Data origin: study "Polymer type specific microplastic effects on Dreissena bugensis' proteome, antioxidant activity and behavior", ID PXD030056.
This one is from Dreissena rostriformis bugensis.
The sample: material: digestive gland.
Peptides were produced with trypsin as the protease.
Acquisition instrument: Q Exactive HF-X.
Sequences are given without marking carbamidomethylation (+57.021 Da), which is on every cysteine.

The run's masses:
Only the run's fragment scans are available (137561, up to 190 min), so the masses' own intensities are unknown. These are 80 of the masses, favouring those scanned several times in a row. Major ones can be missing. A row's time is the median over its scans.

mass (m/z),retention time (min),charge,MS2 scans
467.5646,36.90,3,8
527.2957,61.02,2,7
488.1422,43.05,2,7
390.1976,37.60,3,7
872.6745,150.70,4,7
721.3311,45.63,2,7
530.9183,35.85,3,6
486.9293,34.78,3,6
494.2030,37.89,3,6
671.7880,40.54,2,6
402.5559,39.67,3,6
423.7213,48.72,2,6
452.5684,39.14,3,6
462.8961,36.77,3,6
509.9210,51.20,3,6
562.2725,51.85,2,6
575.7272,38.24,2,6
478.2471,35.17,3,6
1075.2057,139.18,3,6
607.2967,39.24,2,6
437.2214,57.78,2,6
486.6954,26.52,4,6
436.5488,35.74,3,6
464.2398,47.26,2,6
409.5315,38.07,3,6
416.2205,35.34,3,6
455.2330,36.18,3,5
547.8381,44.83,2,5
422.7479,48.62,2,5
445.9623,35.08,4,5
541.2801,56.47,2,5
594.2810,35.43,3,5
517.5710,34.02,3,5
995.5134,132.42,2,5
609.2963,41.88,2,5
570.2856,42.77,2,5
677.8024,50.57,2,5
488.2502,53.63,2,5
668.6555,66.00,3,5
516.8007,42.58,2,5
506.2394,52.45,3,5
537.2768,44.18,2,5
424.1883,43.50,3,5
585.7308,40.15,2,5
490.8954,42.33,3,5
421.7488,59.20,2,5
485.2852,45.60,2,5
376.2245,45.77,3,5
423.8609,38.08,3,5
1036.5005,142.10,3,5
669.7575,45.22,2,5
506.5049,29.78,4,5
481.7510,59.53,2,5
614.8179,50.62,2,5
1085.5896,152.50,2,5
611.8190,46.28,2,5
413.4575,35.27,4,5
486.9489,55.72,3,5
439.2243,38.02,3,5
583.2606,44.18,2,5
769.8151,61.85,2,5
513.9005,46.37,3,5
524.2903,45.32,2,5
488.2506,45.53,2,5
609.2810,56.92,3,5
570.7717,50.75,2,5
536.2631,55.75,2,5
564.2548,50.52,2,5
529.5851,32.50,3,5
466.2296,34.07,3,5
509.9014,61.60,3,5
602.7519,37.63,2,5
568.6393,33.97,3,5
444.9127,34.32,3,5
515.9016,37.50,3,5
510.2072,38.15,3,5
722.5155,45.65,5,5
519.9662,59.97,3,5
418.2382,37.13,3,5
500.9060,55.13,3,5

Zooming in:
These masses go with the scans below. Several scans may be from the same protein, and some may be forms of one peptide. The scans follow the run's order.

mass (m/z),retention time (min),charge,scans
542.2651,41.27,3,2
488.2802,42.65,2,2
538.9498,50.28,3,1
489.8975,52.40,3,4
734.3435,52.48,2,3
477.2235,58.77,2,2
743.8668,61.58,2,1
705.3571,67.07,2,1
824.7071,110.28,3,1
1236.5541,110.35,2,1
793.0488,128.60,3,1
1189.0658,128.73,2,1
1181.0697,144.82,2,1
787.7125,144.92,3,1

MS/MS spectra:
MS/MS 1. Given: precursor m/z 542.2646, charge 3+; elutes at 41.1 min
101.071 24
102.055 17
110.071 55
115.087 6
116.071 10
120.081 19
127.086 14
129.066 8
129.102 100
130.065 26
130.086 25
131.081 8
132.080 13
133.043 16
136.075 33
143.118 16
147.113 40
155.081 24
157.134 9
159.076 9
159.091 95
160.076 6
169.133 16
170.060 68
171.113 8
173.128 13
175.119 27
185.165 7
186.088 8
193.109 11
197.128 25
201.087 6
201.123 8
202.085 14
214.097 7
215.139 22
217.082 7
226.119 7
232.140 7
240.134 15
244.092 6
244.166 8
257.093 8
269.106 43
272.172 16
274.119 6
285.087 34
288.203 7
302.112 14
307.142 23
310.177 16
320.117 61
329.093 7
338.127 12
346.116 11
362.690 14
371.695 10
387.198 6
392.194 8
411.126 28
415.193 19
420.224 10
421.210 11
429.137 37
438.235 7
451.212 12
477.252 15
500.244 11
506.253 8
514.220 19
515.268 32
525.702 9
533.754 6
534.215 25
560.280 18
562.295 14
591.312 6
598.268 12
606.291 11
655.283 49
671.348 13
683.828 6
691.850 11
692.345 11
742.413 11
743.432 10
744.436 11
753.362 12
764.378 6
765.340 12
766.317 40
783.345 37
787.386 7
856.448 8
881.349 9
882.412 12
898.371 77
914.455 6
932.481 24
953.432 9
Hits:
* REEQKAEFEGLCK as its M+1 isotope | strong
From: Histidine kinase/HSP90-like ATPase domain-containing protein (DPMN_094843, A0A9D4L5F0, Dreissena polymorpha)
Assignments:
101.071 → Q immonium
102.055 → E immonium
120.081 → F immonium
129.102 → y1-H2O
130.086 → y1-NH3
133.043 → C(cam) immonium
147.113 → y1
307.142 → y2
362.690 → b6-H2O(2+)
371.695 → b6(2+)
387.198 → a3
415.193 → b3
420.224 → y3
477.252 → y4
606.291 → y5
671.348 → b5
753.362 → y6
882.412 → y7
953.432 → y8

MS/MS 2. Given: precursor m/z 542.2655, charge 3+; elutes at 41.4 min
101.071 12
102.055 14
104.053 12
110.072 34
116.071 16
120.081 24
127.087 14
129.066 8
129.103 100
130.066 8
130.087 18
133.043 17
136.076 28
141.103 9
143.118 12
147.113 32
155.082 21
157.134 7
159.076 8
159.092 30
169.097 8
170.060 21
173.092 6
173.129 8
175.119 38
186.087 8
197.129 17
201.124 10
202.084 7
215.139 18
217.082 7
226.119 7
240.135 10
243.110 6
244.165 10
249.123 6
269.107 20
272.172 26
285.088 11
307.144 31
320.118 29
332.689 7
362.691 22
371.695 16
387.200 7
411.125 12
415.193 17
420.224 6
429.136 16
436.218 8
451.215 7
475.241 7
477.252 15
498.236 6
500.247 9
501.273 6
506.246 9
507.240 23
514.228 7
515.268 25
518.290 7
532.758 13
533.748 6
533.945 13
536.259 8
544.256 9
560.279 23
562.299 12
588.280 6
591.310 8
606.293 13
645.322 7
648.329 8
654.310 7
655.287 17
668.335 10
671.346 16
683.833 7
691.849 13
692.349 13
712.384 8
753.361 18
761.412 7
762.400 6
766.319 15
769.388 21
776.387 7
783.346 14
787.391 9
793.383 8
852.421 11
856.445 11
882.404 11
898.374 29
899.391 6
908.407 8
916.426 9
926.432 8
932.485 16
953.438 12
Hits:
* REEQKAEFEGLCK as its M+1 isotope | very strong
From: Histidine kinase/HSP90-like ATPase domain-containing protein (DPMN_094843, A0A9D4L5F0, Dreissena polymorpha)
Assignments:
101.071 → Q immonium
102.055 → E immonium
120.081 → F immonium
129.103 → y1-H2O
130.087 → y1-NH3
133.043 → C(cam) immonium
147.113 → y1
307.144 → y2
362.691 → b6-H2O(2+)
371.695 → b6(2+)
387.200 → a3
415.193 → b3
420.224 → y3
436.218 → b7(2+)
477.252 → y4
532.758 → y9-NH3(2+)
536.259 → p-NH3(3+)
588.280 → y5-H2O
606.293 → y5
671.346 → b5
753.361 → y6
882.404 → y7
953.438 → y8

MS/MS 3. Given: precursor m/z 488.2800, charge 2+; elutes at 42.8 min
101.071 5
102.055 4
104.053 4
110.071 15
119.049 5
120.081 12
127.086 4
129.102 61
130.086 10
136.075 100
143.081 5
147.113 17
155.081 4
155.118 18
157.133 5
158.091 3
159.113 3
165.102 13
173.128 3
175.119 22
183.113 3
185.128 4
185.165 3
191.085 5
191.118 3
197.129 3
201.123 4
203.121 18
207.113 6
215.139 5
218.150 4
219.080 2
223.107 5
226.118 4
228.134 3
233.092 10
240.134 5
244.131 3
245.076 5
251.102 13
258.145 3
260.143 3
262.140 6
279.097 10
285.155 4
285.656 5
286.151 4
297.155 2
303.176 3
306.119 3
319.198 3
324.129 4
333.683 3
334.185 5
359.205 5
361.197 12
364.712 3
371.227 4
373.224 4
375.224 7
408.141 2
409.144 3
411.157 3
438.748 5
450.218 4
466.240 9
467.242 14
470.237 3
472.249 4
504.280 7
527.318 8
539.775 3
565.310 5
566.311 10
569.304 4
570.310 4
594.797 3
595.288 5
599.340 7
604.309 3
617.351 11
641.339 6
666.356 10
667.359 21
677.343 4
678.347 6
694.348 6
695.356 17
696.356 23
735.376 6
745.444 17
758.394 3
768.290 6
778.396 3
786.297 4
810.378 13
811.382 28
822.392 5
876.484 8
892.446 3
Hits:
* VMKEILDK | strong
From: Histidine kinase/HSP90-like ATPase domain-containing protein (DPMN_094843, A0A9D4L5F0, Dreissena polymorpha)
Assignments:
102.055 → E immonium
104.053 → M immonium
129.102 → y1-H2O
130.086 → y1-NH3
147.113 → y1
203.121 → a2
244.131 → y2-H2O
262.140 → y2
364.712 → y6-NH3(2+)
373.224 → y6(2+)
375.224 → y3
438.748 → y7(2+)
470.237 → b4-H2O
599.340 → y5-H2O
617.351 → y5
745.444 → y6
876.484 → y7

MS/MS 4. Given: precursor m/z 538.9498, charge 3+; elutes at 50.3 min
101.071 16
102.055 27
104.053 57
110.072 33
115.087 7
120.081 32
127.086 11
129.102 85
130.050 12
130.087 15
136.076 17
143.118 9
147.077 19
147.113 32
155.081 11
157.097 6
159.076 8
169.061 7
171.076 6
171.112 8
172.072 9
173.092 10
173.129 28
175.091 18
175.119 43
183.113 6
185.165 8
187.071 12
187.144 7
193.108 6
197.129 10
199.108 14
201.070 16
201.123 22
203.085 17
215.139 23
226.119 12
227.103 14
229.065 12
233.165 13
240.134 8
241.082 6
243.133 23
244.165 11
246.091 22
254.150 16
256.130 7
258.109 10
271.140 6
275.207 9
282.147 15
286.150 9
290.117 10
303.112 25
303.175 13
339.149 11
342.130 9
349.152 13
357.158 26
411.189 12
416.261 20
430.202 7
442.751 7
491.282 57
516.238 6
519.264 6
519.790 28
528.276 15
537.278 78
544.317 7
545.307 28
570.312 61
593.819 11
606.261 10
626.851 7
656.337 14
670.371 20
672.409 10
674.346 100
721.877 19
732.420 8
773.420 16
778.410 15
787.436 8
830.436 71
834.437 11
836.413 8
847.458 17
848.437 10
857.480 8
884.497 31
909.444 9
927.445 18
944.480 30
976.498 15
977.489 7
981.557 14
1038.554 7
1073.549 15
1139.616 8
Hits:
* EGLELPEDEAEKKK | strong
From: Histidine kinase/HSP90-like ATPase domain-containing protein (DPMN_094843, A0A9D4L5F0, Dreissena polymorpha)
Assignments:
102.055 → a1
129.102 → y1-H2O
130.087 → y1-NH3
147.113 → y1
159.076 → a2
169.061 → b2-H2O
187.071 → b2
275.207 → y2
282.147 → b3-H2O
342.130 → int PED
411.189 → b4-H2O
528.276 → y9-H2O(2+)
537.278 → y9(2+)
593.819 → y10(2+)
732.420 → y6
830.436 → y7-NH3
847.458 → y7
976.498 → y8
1073.549 → y9

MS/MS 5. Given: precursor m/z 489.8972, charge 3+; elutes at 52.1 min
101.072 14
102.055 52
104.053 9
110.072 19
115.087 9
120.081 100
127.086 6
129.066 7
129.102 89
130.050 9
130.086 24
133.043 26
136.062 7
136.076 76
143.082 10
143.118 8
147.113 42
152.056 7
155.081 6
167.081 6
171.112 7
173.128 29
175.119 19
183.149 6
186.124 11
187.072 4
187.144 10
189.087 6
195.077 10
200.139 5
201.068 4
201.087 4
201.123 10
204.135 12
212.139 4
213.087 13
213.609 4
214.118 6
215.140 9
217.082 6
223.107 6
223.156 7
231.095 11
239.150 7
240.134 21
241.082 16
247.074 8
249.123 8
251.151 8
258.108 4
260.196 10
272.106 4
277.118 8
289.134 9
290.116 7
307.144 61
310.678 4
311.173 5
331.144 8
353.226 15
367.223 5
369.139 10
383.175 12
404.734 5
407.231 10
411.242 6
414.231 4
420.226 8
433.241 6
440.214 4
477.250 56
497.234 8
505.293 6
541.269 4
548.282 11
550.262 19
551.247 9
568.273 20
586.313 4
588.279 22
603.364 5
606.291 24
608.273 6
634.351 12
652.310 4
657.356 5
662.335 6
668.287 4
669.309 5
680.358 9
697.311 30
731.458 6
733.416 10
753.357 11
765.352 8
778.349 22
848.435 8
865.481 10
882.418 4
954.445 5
Hits:
* EEQKAEFEGLCK | very strong
From: Histidine kinase/HSP90-like ATPase domain-containing protein (DPMN_094843, A0A9D4L5F0, Dreissena polymorpha)
Assignments:
101.072 → Q immonium
102.055 → a1
120.081 → F immonium
129.102 → y1-H2O
130.086 → y1-NH3
133.043 → C(cam) immonium
147.113 → y1
231.095 → a2
241.082 → b2-H2O
249.123 → b4-H2O(2+)
289.134 → y2-H2O
290.116 → y2-NH3
307.144 → y2
331.144 → int GLC
369.139 → b3-H2O
420.226 → y3
477.250 → y4
497.234 → b4-H2O
541.269 → y9(2+)
568.273 → b5-H2O
588.279 → y5-H2O
606.291 → y5
697.311 → b6-H2O
753.357 → y6

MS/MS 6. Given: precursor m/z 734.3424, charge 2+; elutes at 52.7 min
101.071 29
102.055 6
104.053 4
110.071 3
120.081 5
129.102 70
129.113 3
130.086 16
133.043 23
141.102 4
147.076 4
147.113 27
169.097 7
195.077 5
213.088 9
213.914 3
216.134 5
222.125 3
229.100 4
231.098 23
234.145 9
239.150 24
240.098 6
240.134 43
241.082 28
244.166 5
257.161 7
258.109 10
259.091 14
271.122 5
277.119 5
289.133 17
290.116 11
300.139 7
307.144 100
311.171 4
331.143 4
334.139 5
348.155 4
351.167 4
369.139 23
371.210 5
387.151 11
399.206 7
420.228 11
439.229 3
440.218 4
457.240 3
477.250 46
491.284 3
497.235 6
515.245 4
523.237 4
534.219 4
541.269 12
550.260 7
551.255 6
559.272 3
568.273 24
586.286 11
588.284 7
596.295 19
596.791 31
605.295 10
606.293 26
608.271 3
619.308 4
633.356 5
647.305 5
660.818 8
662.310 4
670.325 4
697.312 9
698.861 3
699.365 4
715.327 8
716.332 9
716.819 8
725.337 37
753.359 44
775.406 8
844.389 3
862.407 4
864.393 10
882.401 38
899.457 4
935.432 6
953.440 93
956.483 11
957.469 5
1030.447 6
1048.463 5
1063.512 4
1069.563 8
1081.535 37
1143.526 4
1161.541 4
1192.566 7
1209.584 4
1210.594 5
The same neutral mass as scan 5, in a different charge state. The peaks in common include that scan's y1, y2, y3, y4, y5, y6 and y9(2+).
Hits:
* EEQKAEFEGLCK | very strong
From: Histidine kinase/HSP90-like ATPase domain-containing protein (DPMN_094843, A0A9D4L5F0, Dreissena polymorpha)
Assignments:
101.071 → Q immonium
102.055 → a1
120.081 → F immonium
129.102 → y1-H2O
130.086 → y1-NH3
133.043 → C(cam) immonium
147.113 → y1
231.098 → a2
240.098 → int EQ-H2O
241.082 → b2-H2O
257.161 → int QK
258.109 → int EQ
259.091 → b2
277.119 → int EF
289.133 → y2-H2O
290.116 → y2-NH3
307.144 → y2
331.143 → int GLC
334.139 → int FEG
348.155 → int AEF
369.139 → b3-H2O
387.151 → b3
420.228 → y3
457.240 → int EQKA
477.250 → y4
497.235 → b4-H2O
515.245 → b4
541.269 → y9(2+)
568.273 → b5-H2O
586.286 → b5
588.284 → y5-H2O
596.295 → y10-H2O(2+)
596.791 → y10-NH3(2+)
605.295 → y10(2+)
606.293 → y5
660.818 → y11-H2O(2+)
697.312 → b6-H2O
715.327 → b6
725.337 → p-H2O(2+)
753.359 → y6
844.389 → b7-H2O
864.393 → y7-H2O
882.401 → y7
935.432 → y8-H2O
953.440 → y8
1030.447 → b9-H2O
1048.463 → b9
1081.535 → y9
1143.526 → b10-H2O
1161.541 → b10
1192.566 → y10-NH3
1209.584 → y10
1210.594 → y10+i
Probable second peptide in the scan: APMVLGHEAAGTVSK, 2+, precursor 734.38. Ions: b2 169.097, y2 234.145, b3 300.139, b4 399.206, y5 491.284, y7 633.356, y9 899.457, y10 956.483, y11 1069.563

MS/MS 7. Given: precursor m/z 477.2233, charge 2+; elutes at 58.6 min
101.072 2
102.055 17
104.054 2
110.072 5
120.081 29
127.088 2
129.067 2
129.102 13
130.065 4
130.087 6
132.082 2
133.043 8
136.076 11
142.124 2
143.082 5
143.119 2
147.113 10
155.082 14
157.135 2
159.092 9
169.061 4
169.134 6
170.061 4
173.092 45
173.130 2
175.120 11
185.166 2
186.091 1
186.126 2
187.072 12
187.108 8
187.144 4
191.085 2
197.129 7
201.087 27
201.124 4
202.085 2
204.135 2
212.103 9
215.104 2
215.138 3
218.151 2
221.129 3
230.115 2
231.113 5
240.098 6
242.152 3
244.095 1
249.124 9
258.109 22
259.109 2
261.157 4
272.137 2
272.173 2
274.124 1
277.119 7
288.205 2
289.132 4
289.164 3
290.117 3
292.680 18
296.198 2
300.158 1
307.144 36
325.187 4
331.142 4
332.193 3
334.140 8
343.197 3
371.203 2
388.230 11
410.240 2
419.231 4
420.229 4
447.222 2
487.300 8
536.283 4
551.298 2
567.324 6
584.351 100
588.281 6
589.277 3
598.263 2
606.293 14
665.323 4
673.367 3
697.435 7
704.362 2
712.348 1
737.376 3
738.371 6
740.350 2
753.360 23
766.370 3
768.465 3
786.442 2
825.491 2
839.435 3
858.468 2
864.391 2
Compared with scan 5, the neutral mass is about 514.24 Da lighter. The peaks in common include scan 5's y1, y2, y3, y5 and y6.
Hits:
* AEFEGLCK | very strong
From: Histidine kinase/HSP90-like ATPase domain-containing protein (DPMN_094843, A0A9D4L5F0, Dreissena polymorpha)
Assignments:
102.055 → E immonium
120.081 → F immonium
129.102 → y1-H2O
130.087 → y1-NH3
133.043 → C(cam) immonium
147.113 → y1
173.092 → a2
201.087 → b2
289.132 → y2-H2O
290.117 → y2-NH3
300.158 → int EGL
307.144 → y2
331.142 → int GLC
334.140 → int FEG
420.229 → y3
447.222 → int FEGL
588.281 → y5-H2O
606.293 → y5
753.360 → y6
864.391 → y7-H2O

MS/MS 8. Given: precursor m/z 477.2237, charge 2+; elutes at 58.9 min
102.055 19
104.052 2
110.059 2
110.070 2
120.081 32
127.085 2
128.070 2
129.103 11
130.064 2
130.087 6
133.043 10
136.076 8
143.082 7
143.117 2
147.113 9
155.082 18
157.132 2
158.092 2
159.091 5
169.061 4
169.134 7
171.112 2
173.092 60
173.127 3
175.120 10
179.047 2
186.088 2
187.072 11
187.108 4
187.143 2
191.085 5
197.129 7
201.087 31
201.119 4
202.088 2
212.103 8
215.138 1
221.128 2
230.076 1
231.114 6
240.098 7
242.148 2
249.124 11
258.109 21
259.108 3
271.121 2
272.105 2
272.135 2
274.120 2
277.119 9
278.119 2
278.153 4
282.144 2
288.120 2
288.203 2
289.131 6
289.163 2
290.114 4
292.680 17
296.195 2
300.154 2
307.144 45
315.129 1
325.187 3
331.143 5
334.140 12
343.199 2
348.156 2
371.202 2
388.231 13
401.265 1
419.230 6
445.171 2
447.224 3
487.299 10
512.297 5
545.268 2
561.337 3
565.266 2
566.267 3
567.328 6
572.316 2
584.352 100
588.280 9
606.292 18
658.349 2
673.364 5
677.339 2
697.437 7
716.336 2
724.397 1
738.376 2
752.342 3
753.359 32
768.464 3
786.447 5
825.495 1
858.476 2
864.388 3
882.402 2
The same precursor as scan 7 and at about the same time. Shared peaks include that scan's b2, y1, y2, y5 and y6.
Hits:
* AEFEGLCK | strong
From: Histidine kinase/HSP90-like ATPase domain-containing protein (DPMN_094843, A0A9D4L5F0, Dreissena polymorpha)
Assignments:
102.055 → E immonium
120.081 → F immonium
129.103 → y1-H2O
130.087 → y1-NH3
133.043 → C(cam) immonium
147.113 → y1
173.092 → a2
201.087 → b2
282.144 → int EGL-H2O
289.131 → y2-H2O
290.114 → y2-NH3
300.154 → int EGL
307.144 → y2
331.143 → int GLC
334.140 → int FEG
348.156 → b3
447.224 → int FEGL
588.280 → y5-H2O
606.292 → y5
753.359 → y6
864.388 → y7-H2O
882.402 → y7

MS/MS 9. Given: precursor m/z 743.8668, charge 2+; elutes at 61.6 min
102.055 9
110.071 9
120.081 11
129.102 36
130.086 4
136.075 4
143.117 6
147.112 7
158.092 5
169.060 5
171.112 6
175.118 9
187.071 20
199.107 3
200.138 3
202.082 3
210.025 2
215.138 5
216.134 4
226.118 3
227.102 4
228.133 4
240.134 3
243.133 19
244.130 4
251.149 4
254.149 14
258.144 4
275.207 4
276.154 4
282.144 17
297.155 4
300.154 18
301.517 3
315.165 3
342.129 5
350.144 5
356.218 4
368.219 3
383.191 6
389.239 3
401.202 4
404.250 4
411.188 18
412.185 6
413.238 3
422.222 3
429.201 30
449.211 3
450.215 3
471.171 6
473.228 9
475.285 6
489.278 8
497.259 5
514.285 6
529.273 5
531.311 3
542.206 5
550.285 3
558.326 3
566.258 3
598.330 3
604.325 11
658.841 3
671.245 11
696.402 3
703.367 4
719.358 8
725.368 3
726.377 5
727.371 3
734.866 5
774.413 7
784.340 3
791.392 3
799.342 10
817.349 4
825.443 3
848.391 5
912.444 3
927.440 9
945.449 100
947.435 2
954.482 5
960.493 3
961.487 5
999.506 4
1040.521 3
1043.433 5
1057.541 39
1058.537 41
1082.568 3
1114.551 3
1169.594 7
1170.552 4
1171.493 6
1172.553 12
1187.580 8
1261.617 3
Compared with scan 4, this peptide measures about 128.11 Da lighter. The peaks in common include that scan's b2, y1 and y2. Shifted by that mass, divided by the ion's charge: that scan's y6 to 604.325 (y5 here), y7 to 719.358 (y6 here), y8 to 848.391 (y7 here), y9 to 945.449 (y8 here), y9(2+) to 473.228 (y8(2+) here).
Hits:
* EGLELPEDEAEKK | very strong
From: Histidine kinase/HSP90-like ATPase domain-containing protein (DPMN_094843, A0A9D4L5F0, Dreissena polymorpha)
Assignments:
102.055 → a1
129.102 → y1-H2O
130.086 → y1-NH3
143.117 → int GL-CO
147.112 → y1
169.060 → b2-H2O
171.112 → int GL
187.071 → b2
199.107 → int PE-CO
215.138 → int LE-CO
227.102 → int PE
240.134 → int EK-H2O
243.133 → int LE
258.144 → int EK
275.207 → y2
282.144 → b3-H2O
300.154 → b3
342.129 → int PED
356.218 → int LEL
401.202 → a4
404.250 → y3
411.188 → b4-H2O
413.238 → int GLEL
429.201 → b4
471.171 → int PEDE
473.228 → y8(2+)
475.285 → y4
542.206 → int PEDEA
604.325 → y5
719.358 → y6
734.866 → p-H2O(2+)
848.391 → y7
927.440 → y8-H2O
945.449 → y8
1040.521 → y9-H2O
1058.537 → y9
1170.552 → y10-NH3
1187.580 → y10

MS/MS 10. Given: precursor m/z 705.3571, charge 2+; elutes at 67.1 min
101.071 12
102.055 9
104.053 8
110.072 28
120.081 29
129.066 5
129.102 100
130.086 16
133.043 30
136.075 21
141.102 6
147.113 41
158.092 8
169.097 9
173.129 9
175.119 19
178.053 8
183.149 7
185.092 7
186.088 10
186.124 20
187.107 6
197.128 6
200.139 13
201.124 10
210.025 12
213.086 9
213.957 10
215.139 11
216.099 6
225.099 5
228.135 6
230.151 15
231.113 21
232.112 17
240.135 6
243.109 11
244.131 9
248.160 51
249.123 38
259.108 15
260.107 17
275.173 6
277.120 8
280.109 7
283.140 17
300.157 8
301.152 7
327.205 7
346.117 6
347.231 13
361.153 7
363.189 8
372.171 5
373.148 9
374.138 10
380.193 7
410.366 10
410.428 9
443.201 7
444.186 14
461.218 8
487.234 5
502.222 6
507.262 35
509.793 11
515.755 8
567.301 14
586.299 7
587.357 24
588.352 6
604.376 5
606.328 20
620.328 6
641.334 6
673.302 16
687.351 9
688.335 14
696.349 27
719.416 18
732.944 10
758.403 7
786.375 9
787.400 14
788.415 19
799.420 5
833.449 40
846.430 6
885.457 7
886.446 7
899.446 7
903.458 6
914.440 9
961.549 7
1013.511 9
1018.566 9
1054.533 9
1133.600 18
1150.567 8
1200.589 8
Hits:
* EFDGKNLVCVTK | very strong
From: Histidine kinase/HSP90-like ATPase domain-containing protein (DPMN_094843, A0A9D4L5F0, Dreissena polymorpha)
Assignments:
102.055 → a1
120.081 → F immonium
129.102 → y1-H2O
130.086 → y1-NH3
133.043 → C(cam) immonium
147.113 → y1
230.151 → y2-H2O
248.160 → y2
249.123 → a2
259.108 → b2-H2O
277.120 → b2
301.152 → int DGK
327.205 → int NLV
347.231 → y3
361.153 → int CVT
374.138 → b3-H2O
487.234 → int NLVC
507.262 → y4
509.793 → y9(2+)
567.301 → y10(2+)
606.328 → y5
673.302 → b6-H2O
696.349 → p-H2O(2+)
719.416 → y6
786.375 → b7-H2O
833.449 → y7
885.457 → b8-H2O
886.446 → b8-NH3
903.458 → b8
961.549 → y8
1018.566 → y9
1133.600 → y10

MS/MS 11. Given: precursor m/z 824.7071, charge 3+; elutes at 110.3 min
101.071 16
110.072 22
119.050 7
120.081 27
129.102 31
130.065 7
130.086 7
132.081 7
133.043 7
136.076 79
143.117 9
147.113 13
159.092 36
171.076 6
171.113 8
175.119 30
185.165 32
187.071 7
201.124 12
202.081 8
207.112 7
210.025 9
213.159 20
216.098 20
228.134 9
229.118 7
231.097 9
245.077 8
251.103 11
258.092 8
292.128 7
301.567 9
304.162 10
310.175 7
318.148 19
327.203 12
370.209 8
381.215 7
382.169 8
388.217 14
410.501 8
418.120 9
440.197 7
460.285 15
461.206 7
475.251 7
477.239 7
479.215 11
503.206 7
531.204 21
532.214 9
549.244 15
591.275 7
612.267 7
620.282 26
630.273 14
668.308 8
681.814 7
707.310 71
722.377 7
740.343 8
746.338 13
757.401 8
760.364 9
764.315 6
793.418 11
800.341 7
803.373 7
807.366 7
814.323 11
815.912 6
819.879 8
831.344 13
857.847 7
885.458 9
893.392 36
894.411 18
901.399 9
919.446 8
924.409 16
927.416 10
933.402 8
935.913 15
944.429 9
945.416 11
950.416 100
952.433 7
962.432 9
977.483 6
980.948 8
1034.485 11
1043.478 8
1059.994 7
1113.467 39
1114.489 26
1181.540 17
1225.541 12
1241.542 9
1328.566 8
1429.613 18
Hits:
* LVNSPCCIVTSQYGWSANMER | very strong
From: Histidine kinase/HSP90-like ATPase domain-containing protein (DPMN_094843, A0A9D4L5F0, Dreissena polymorpha)
Assignments:
101.071 → Q immonium
133.043 → C(cam) immonium
136.076 → Y immonium
159.092 → W immonium
175.119 → y1
185.165 → a2
201.124 → int VT
202.081 → int NS
213.159 → b2
216.098 → int SQ
258.092 → int PC
292.128 → int QY
304.162 → y2
310.175 → b3-NH3
327.203 → b3
418.120 → int PCC
531.204 → int PCCI
532.214 → y4-NH3
549.244 → y4
612.267 → y10-H2O(2+)
620.282 → y5
630.273 → int PCCIV
707.310 → y6
814.323 → b7-NH3
831.344 → b7
893.392 → y7
901.399 → y15(2+)
927.416 → b8-NH3
933.402 → y8-NH3
944.429 → b8
950.416 → y8
1113.467 → y9
1241.542 → y10
1328.566 → y11
1429.613 → y12

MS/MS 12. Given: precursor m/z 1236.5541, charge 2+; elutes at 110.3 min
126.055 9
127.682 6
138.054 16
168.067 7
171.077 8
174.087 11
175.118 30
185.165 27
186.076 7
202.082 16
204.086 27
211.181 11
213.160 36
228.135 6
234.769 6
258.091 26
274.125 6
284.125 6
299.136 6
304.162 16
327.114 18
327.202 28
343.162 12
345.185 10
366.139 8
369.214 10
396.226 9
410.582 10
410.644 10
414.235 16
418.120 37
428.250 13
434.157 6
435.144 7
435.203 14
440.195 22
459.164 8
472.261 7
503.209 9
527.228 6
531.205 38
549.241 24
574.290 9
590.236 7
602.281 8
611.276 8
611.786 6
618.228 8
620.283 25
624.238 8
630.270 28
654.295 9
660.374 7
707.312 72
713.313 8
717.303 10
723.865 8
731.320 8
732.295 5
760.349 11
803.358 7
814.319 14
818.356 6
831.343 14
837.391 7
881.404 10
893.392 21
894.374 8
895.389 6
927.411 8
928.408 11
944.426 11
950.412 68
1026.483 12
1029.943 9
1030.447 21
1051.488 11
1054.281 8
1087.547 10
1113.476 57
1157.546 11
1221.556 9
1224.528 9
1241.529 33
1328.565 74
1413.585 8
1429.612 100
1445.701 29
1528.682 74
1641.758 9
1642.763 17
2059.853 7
Same neutral mass as scan 11, at another charge and at about the same time. The peaks in common include scan 11's y5, y6, y7, y8, y9, y10, y11 and y12.
Hits:
* LVNSPCCIVTSQYGWSANMER | very strong
From: Histidine kinase/HSP90-like ATPase domain-containing protein (DPMN_094843, A0A9D4L5F0, Dreissena polymorpha)
Assignments:
174.087 → int NS-CO
175.118 → y1
185.165 → a2
202.082 → int NS
213.160 → b2
258.091 → int PC
299.136 → int NSP
304.162 → y2
327.202 → b3
396.226 → b4-H2O
414.235 → b4
418.120 → int PCC
435.203 → y3
459.164 → int NSPC
531.205 → int PCCI
549.241 → y4
620.283 → y5
630.270 → int PCCIV
654.295 → b6-NH3
707.312 → y6
731.320 → int PCCIVT
814.319 → b7-NH3
831.343 → b7
893.392 → y7
927.411 → b8-NH3
944.426 → b8
950.412 → y8
1026.483 → b9-NH3
1029.943 → y17(2+)
1030.447 → y17(2+)+i
1113.476 → y9
1241.529 → y10
1328.565 → y11
1429.612 → y12
1528.682 → y13
1641.758 → y14
1642.763 → y14+i

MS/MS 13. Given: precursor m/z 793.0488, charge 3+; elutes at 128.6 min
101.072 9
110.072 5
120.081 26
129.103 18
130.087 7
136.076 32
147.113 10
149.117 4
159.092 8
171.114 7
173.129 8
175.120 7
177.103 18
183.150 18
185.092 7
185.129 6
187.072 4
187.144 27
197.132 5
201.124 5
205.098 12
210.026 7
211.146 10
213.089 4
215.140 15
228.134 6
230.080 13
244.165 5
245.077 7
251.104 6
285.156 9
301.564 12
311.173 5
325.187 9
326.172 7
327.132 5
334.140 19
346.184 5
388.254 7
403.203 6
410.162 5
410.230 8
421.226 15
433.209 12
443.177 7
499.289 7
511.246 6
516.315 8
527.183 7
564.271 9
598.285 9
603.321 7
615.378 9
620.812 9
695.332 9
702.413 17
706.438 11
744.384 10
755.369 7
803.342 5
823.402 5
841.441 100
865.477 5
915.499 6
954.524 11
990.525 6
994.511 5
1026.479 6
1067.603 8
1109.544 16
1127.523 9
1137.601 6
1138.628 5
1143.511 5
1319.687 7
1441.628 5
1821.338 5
Hits:
* GFEVVYM(+15.99)TDPIDEYSVQQLK | very strong
From: Histidine kinase/HSP90-like ATPase domain-containing protein (DPMN_094843, A0A9D4L5F0, Dreissena polymorpha)
Assignments:
101.072 → Q immonium
120.081 → F immonium
129.103 → y1-H2O
130.087 → y1-NH3
136.076 → Y immonium
147.113 → y1
177.103 → a2
205.098 → b2
326.172 → int DPI
334.140 → b3
388.254 → y3
433.209 → b4
499.289 → y4-NH3
516.315 → y4
527.183 → int YM(+15.99)TD
615.378 → y5
695.332 → b6
702.413 → y6
865.477 → y7
994.511 → y8
1109.544 → y9
1319.687 → y11

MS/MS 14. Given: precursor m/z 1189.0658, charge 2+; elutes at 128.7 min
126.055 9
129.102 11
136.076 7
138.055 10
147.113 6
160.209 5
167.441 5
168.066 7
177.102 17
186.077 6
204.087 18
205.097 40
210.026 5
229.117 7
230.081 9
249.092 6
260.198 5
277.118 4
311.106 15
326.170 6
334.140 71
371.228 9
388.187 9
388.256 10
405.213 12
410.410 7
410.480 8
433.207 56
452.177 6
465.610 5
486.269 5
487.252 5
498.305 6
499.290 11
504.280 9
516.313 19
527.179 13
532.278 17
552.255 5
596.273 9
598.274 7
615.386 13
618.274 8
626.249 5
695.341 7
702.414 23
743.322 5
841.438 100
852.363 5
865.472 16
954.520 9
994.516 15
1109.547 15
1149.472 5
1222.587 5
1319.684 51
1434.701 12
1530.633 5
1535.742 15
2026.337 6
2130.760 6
Same neutral mass as scan 13, at another charge and at about the same time. Shared peaks include scan 13's y3, y4, y5, y6, y7, y8, y9 and y11.
Hits:
* GFEVVYM(+15.99)TDPIDEYSVQQLK | very strong
From: Histidine kinase/HSP90-like ATPase domain-containing protein (DPMN_094843, A0A9D4L5F0, Dreissena polymorpha)
Assignments:
129.102 → y1-H2O
136.076 → Y immonium
147.113 → y1
177.102 → a2
205.097 → b2
229.117 → int EV
249.092 → int M(+15.99)T
260.198 → y2
277.118 → int FE
311.106 → int YM(+15.99)
326.170 → int DPI
334.140 → b3
371.228 → y3-NH3
388.256 → y3
405.213 → a4
433.207 → b4
498.305 → y4-H2O
499.290 → y4-NH3
504.280 → a5
516.313 → y4
527.179 → int YM(+15.99)TD
532.278 → b5
615.386 → y5
618.274 → int PIDEY
695.341 → b6
702.414 → y6
865.472 → y7
994.516 → y8
1109.547 → y9
1319.684 → y11
1434.701 → y12
1535.742 → y13

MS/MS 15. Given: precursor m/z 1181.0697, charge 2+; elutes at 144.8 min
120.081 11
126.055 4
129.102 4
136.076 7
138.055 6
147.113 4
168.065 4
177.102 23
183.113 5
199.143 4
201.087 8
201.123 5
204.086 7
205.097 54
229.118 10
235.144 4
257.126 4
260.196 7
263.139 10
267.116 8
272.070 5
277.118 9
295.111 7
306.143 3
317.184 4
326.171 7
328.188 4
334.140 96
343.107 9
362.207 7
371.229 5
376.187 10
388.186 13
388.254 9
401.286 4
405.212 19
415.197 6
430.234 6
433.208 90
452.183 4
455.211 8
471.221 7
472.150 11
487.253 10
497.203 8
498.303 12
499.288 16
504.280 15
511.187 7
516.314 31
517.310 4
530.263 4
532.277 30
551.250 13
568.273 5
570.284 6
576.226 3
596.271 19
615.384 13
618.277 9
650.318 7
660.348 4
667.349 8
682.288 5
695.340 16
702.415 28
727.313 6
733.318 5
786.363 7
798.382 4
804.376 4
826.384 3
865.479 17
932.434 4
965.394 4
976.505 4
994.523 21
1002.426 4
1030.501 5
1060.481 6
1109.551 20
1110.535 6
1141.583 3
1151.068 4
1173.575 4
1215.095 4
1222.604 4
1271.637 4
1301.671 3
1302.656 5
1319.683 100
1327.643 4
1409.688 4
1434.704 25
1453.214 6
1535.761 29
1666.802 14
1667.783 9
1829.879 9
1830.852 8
Against scan 14, the neutral mass is about 15.99 Da lighter. The peaks in common include scan 14's y5, y6, y7, y8, y9, y11, y12 and y13.
Hits:
* GFEVVYMTDPIDEYSVQQLK | very strong
From: Histidine kinase/HSP90-like ATPase domain-containing protein (DPMN_094843, A0A9D4L5F0, Dreissena polymorpha)
Assignments:
120.081 → F immonium
129.102 → y1-H2O
136.076 → Y immonium
147.113 → y1
177.102 → a2
199.143 → int VV
201.123 → int EV-CO
205.097 → b2
229.118 → int EV
235.144 → int VY-CO
257.126 → int QQ
260.196 → y2
263.139 → int VY
267.116 → int YM-CO
277.118 → int FE
295.111 → int YM
306.143 → a3
326.171 → int DPI
328.188 → int EVV
334.140 → b3
362.207 → int VVY
371.229 → y3-NH3
376.187 → int FEV
388.254 → y3
405.212 → a4
415.197 → b4-H2O
433.208 → b4
455.211 → int PIDE
498.303 → y4-H2O
499.288 → y4-NH3
504.280 → a5
511.187 → int YMTD
516.314 → y4
532.277 → b5
615.384 → y5
618.277 → int PIDEY
660.348 → y11(2+)
667.349 → a6
695.340 → b6
702.415 → y6
798.382 → a7
826.384 → b7
865.479 → y7
976.505 → y8-H2O
994.523 → y8
1109.551 → y9
1301.671 → y11-H2O
1302.656 → y11-NH3
1319.683 → y11
1434.704 → y12
1535.761 → y13
1666.802 → y14
1829.879 → y15

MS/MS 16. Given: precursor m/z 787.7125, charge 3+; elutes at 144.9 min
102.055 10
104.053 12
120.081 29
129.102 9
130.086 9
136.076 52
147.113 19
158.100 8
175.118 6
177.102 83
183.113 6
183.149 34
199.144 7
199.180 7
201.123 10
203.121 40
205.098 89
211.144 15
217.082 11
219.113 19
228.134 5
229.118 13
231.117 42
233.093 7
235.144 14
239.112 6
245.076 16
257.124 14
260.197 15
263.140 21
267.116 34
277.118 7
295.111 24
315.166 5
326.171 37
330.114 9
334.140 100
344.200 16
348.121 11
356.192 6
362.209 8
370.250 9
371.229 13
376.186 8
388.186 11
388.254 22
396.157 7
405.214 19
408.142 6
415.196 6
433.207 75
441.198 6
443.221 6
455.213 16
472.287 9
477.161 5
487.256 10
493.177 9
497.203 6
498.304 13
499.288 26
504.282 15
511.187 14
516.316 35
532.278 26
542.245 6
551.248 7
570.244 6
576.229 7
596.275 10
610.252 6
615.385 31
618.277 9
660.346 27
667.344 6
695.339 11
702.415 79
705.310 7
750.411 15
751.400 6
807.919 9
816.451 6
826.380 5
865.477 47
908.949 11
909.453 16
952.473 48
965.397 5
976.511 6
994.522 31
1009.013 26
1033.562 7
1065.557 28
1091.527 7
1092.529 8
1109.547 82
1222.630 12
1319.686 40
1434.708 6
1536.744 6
The same neutral mass as scan 15, in a different charge state and at about the same time. Shared peaks include that scan's y5, y6, y7, y8, y9, y11, y11(2+) and y12.
Hits:
* GFEVVYMTDPIDEYSVQQLK | very strong
From: Histidine kinase/HSP90-like ATPase domain-containing protein (DPMN_094843, A0A9D4L5F0, Dreissena polymorpha)
Assignments:
102.055 → E immonium
104.053 → M immonium
120.081 → F immonium
129.102 → y1-H2O
130.086 → y1-NH3
136.076 → Y immonium
147.113 → y1
177.102 → a2
183.149 → int PI-CO
199.144 → int VV
201.123 → int EV-CO
205.098 → b2
211.144 → int PI
217.082 → int TD
228.134 → int VQ
229.118 → int EV
235.144 → int VY-CO
245.076 → int DE
257.124 → int QQ
260.197 → y2
263.140 → int VY
267.116 → int YM-CO
277.118 → int FE
295.111 → int YM
315.166 → int SVQ
326.171 → int DPI
330.114 → int MTD-H2O
334.140 → b3
348.121 → int MTD
356.192 → int VQQ
362.209 → int VVY
371.229 → y3-NH3
376.186 → int FEV
388.254 → y3
396.157 → int YMT
405.214 → a4
408.142 → int DEY
415.196 → b4-H2O
433.207 → b4
441.198 → int DPID
455.213 → int PIDE
498.304 → y4-H2O
499.288 → y4-NH3
504.282 → a5
511.187 → int YMTD
516.316 → y4
532.278 → b5
615.385 → y5
618.277 → int PIDEY
660.346 → y11(2+)
667.344 → a6
695.339 → b6
702.415 → y6
705.310 → int PIDEYS
826.380 → b7
865.477 → y7
976.511 → y8-H2O
994.522 → y8
1091.527 → y9-H2O
1092.529 → y9-NH3
1109.547 → y9
1222.630 → y10
1319.686 → y11
1434.708 → y12

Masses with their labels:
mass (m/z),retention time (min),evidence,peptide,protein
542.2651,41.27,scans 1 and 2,REEQKAEFEGLCK as its M+1 isotope,Histidine kinase/HSP90-like ATPase domain-containing protein (A0A9D4L5F0)
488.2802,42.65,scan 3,VMKEILDK,Histidine kinase/HSP90-like ATPase domain-containing protein (A0A9D4L5F0)
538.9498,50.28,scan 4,EGLELPEDEAEKKK,Histidine kinase/HSP90-like ATPase domain-containing protein (A0A9D4L5F0)
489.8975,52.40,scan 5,EEQKAEFEGLCK,Histidine kinase/HSP90-like ATPase domain-containing protein (A0A9D4L5F0)
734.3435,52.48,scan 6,EEQKAEFEGLCK,Histidine kinase/HSP90-like ATPase domain-containing protein (A0A9D4L5F0)
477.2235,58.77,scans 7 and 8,AEFEGLCK,Histidine kinase/HSP90-like ATPase domain-containing protein (A0A9D4L5F0)
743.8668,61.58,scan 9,EGLELPEDEAEKK,Histidine kinase/HSP90-like ATPase domain-containing protein (A0A9D4L5F0)
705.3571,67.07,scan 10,EFDGKNLVCVTK,Histidine kinase/HSP90-like ATPase domain-containing protein (A0A9D4L5F0)
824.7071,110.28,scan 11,LVNSPCCIVTSQYGWSANMER,Histidine kinase/HSP90-like ATPase domain-containing protein (A0A9D4L5F0)
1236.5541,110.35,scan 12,LVNSPCCIVTSQYGWSANMER,Histidine kinase/HSP90-like ATPase domain-containing protein (A0A9D4L5F0)
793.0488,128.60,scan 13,GFEVVYM(+15.99)TDPIDEYSVQQLK,Histidine kinase/HSP90-like ATPase domain-containing protein (A0A9D4L5F0)
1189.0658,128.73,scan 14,GFEVVYM(+15.99)TDPIDEYSVQQLK,Histidine kinase/HSP90-like ATPase domain-containing protein (A0A9D4L5F0)
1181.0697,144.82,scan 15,GFEVVYMTDPIDEYSVQQLK,Histidine kinase/HSP90-like ATPase domain-containing protein (A0A9D4L5F0)
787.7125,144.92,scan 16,GFEVVYMTDPIDEYSVQQLK,Histidine kinase/HSP90-like ATPase domain-containing protein (A0A9D4L5F0)

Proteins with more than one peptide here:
- Scans 1, 2, 3, 4, 5, 6, 7, 8, 9, 10, 11, 12, 13, 14, 15 and 16: 9 peptides of Histidine kinase/HSP90-like ATPase domain-containing protein (DPMN_094843, A0A9D4L5F0, Dreissena polymorpha). These scans cover residues 505-571 and 582-602 of its 724 residues.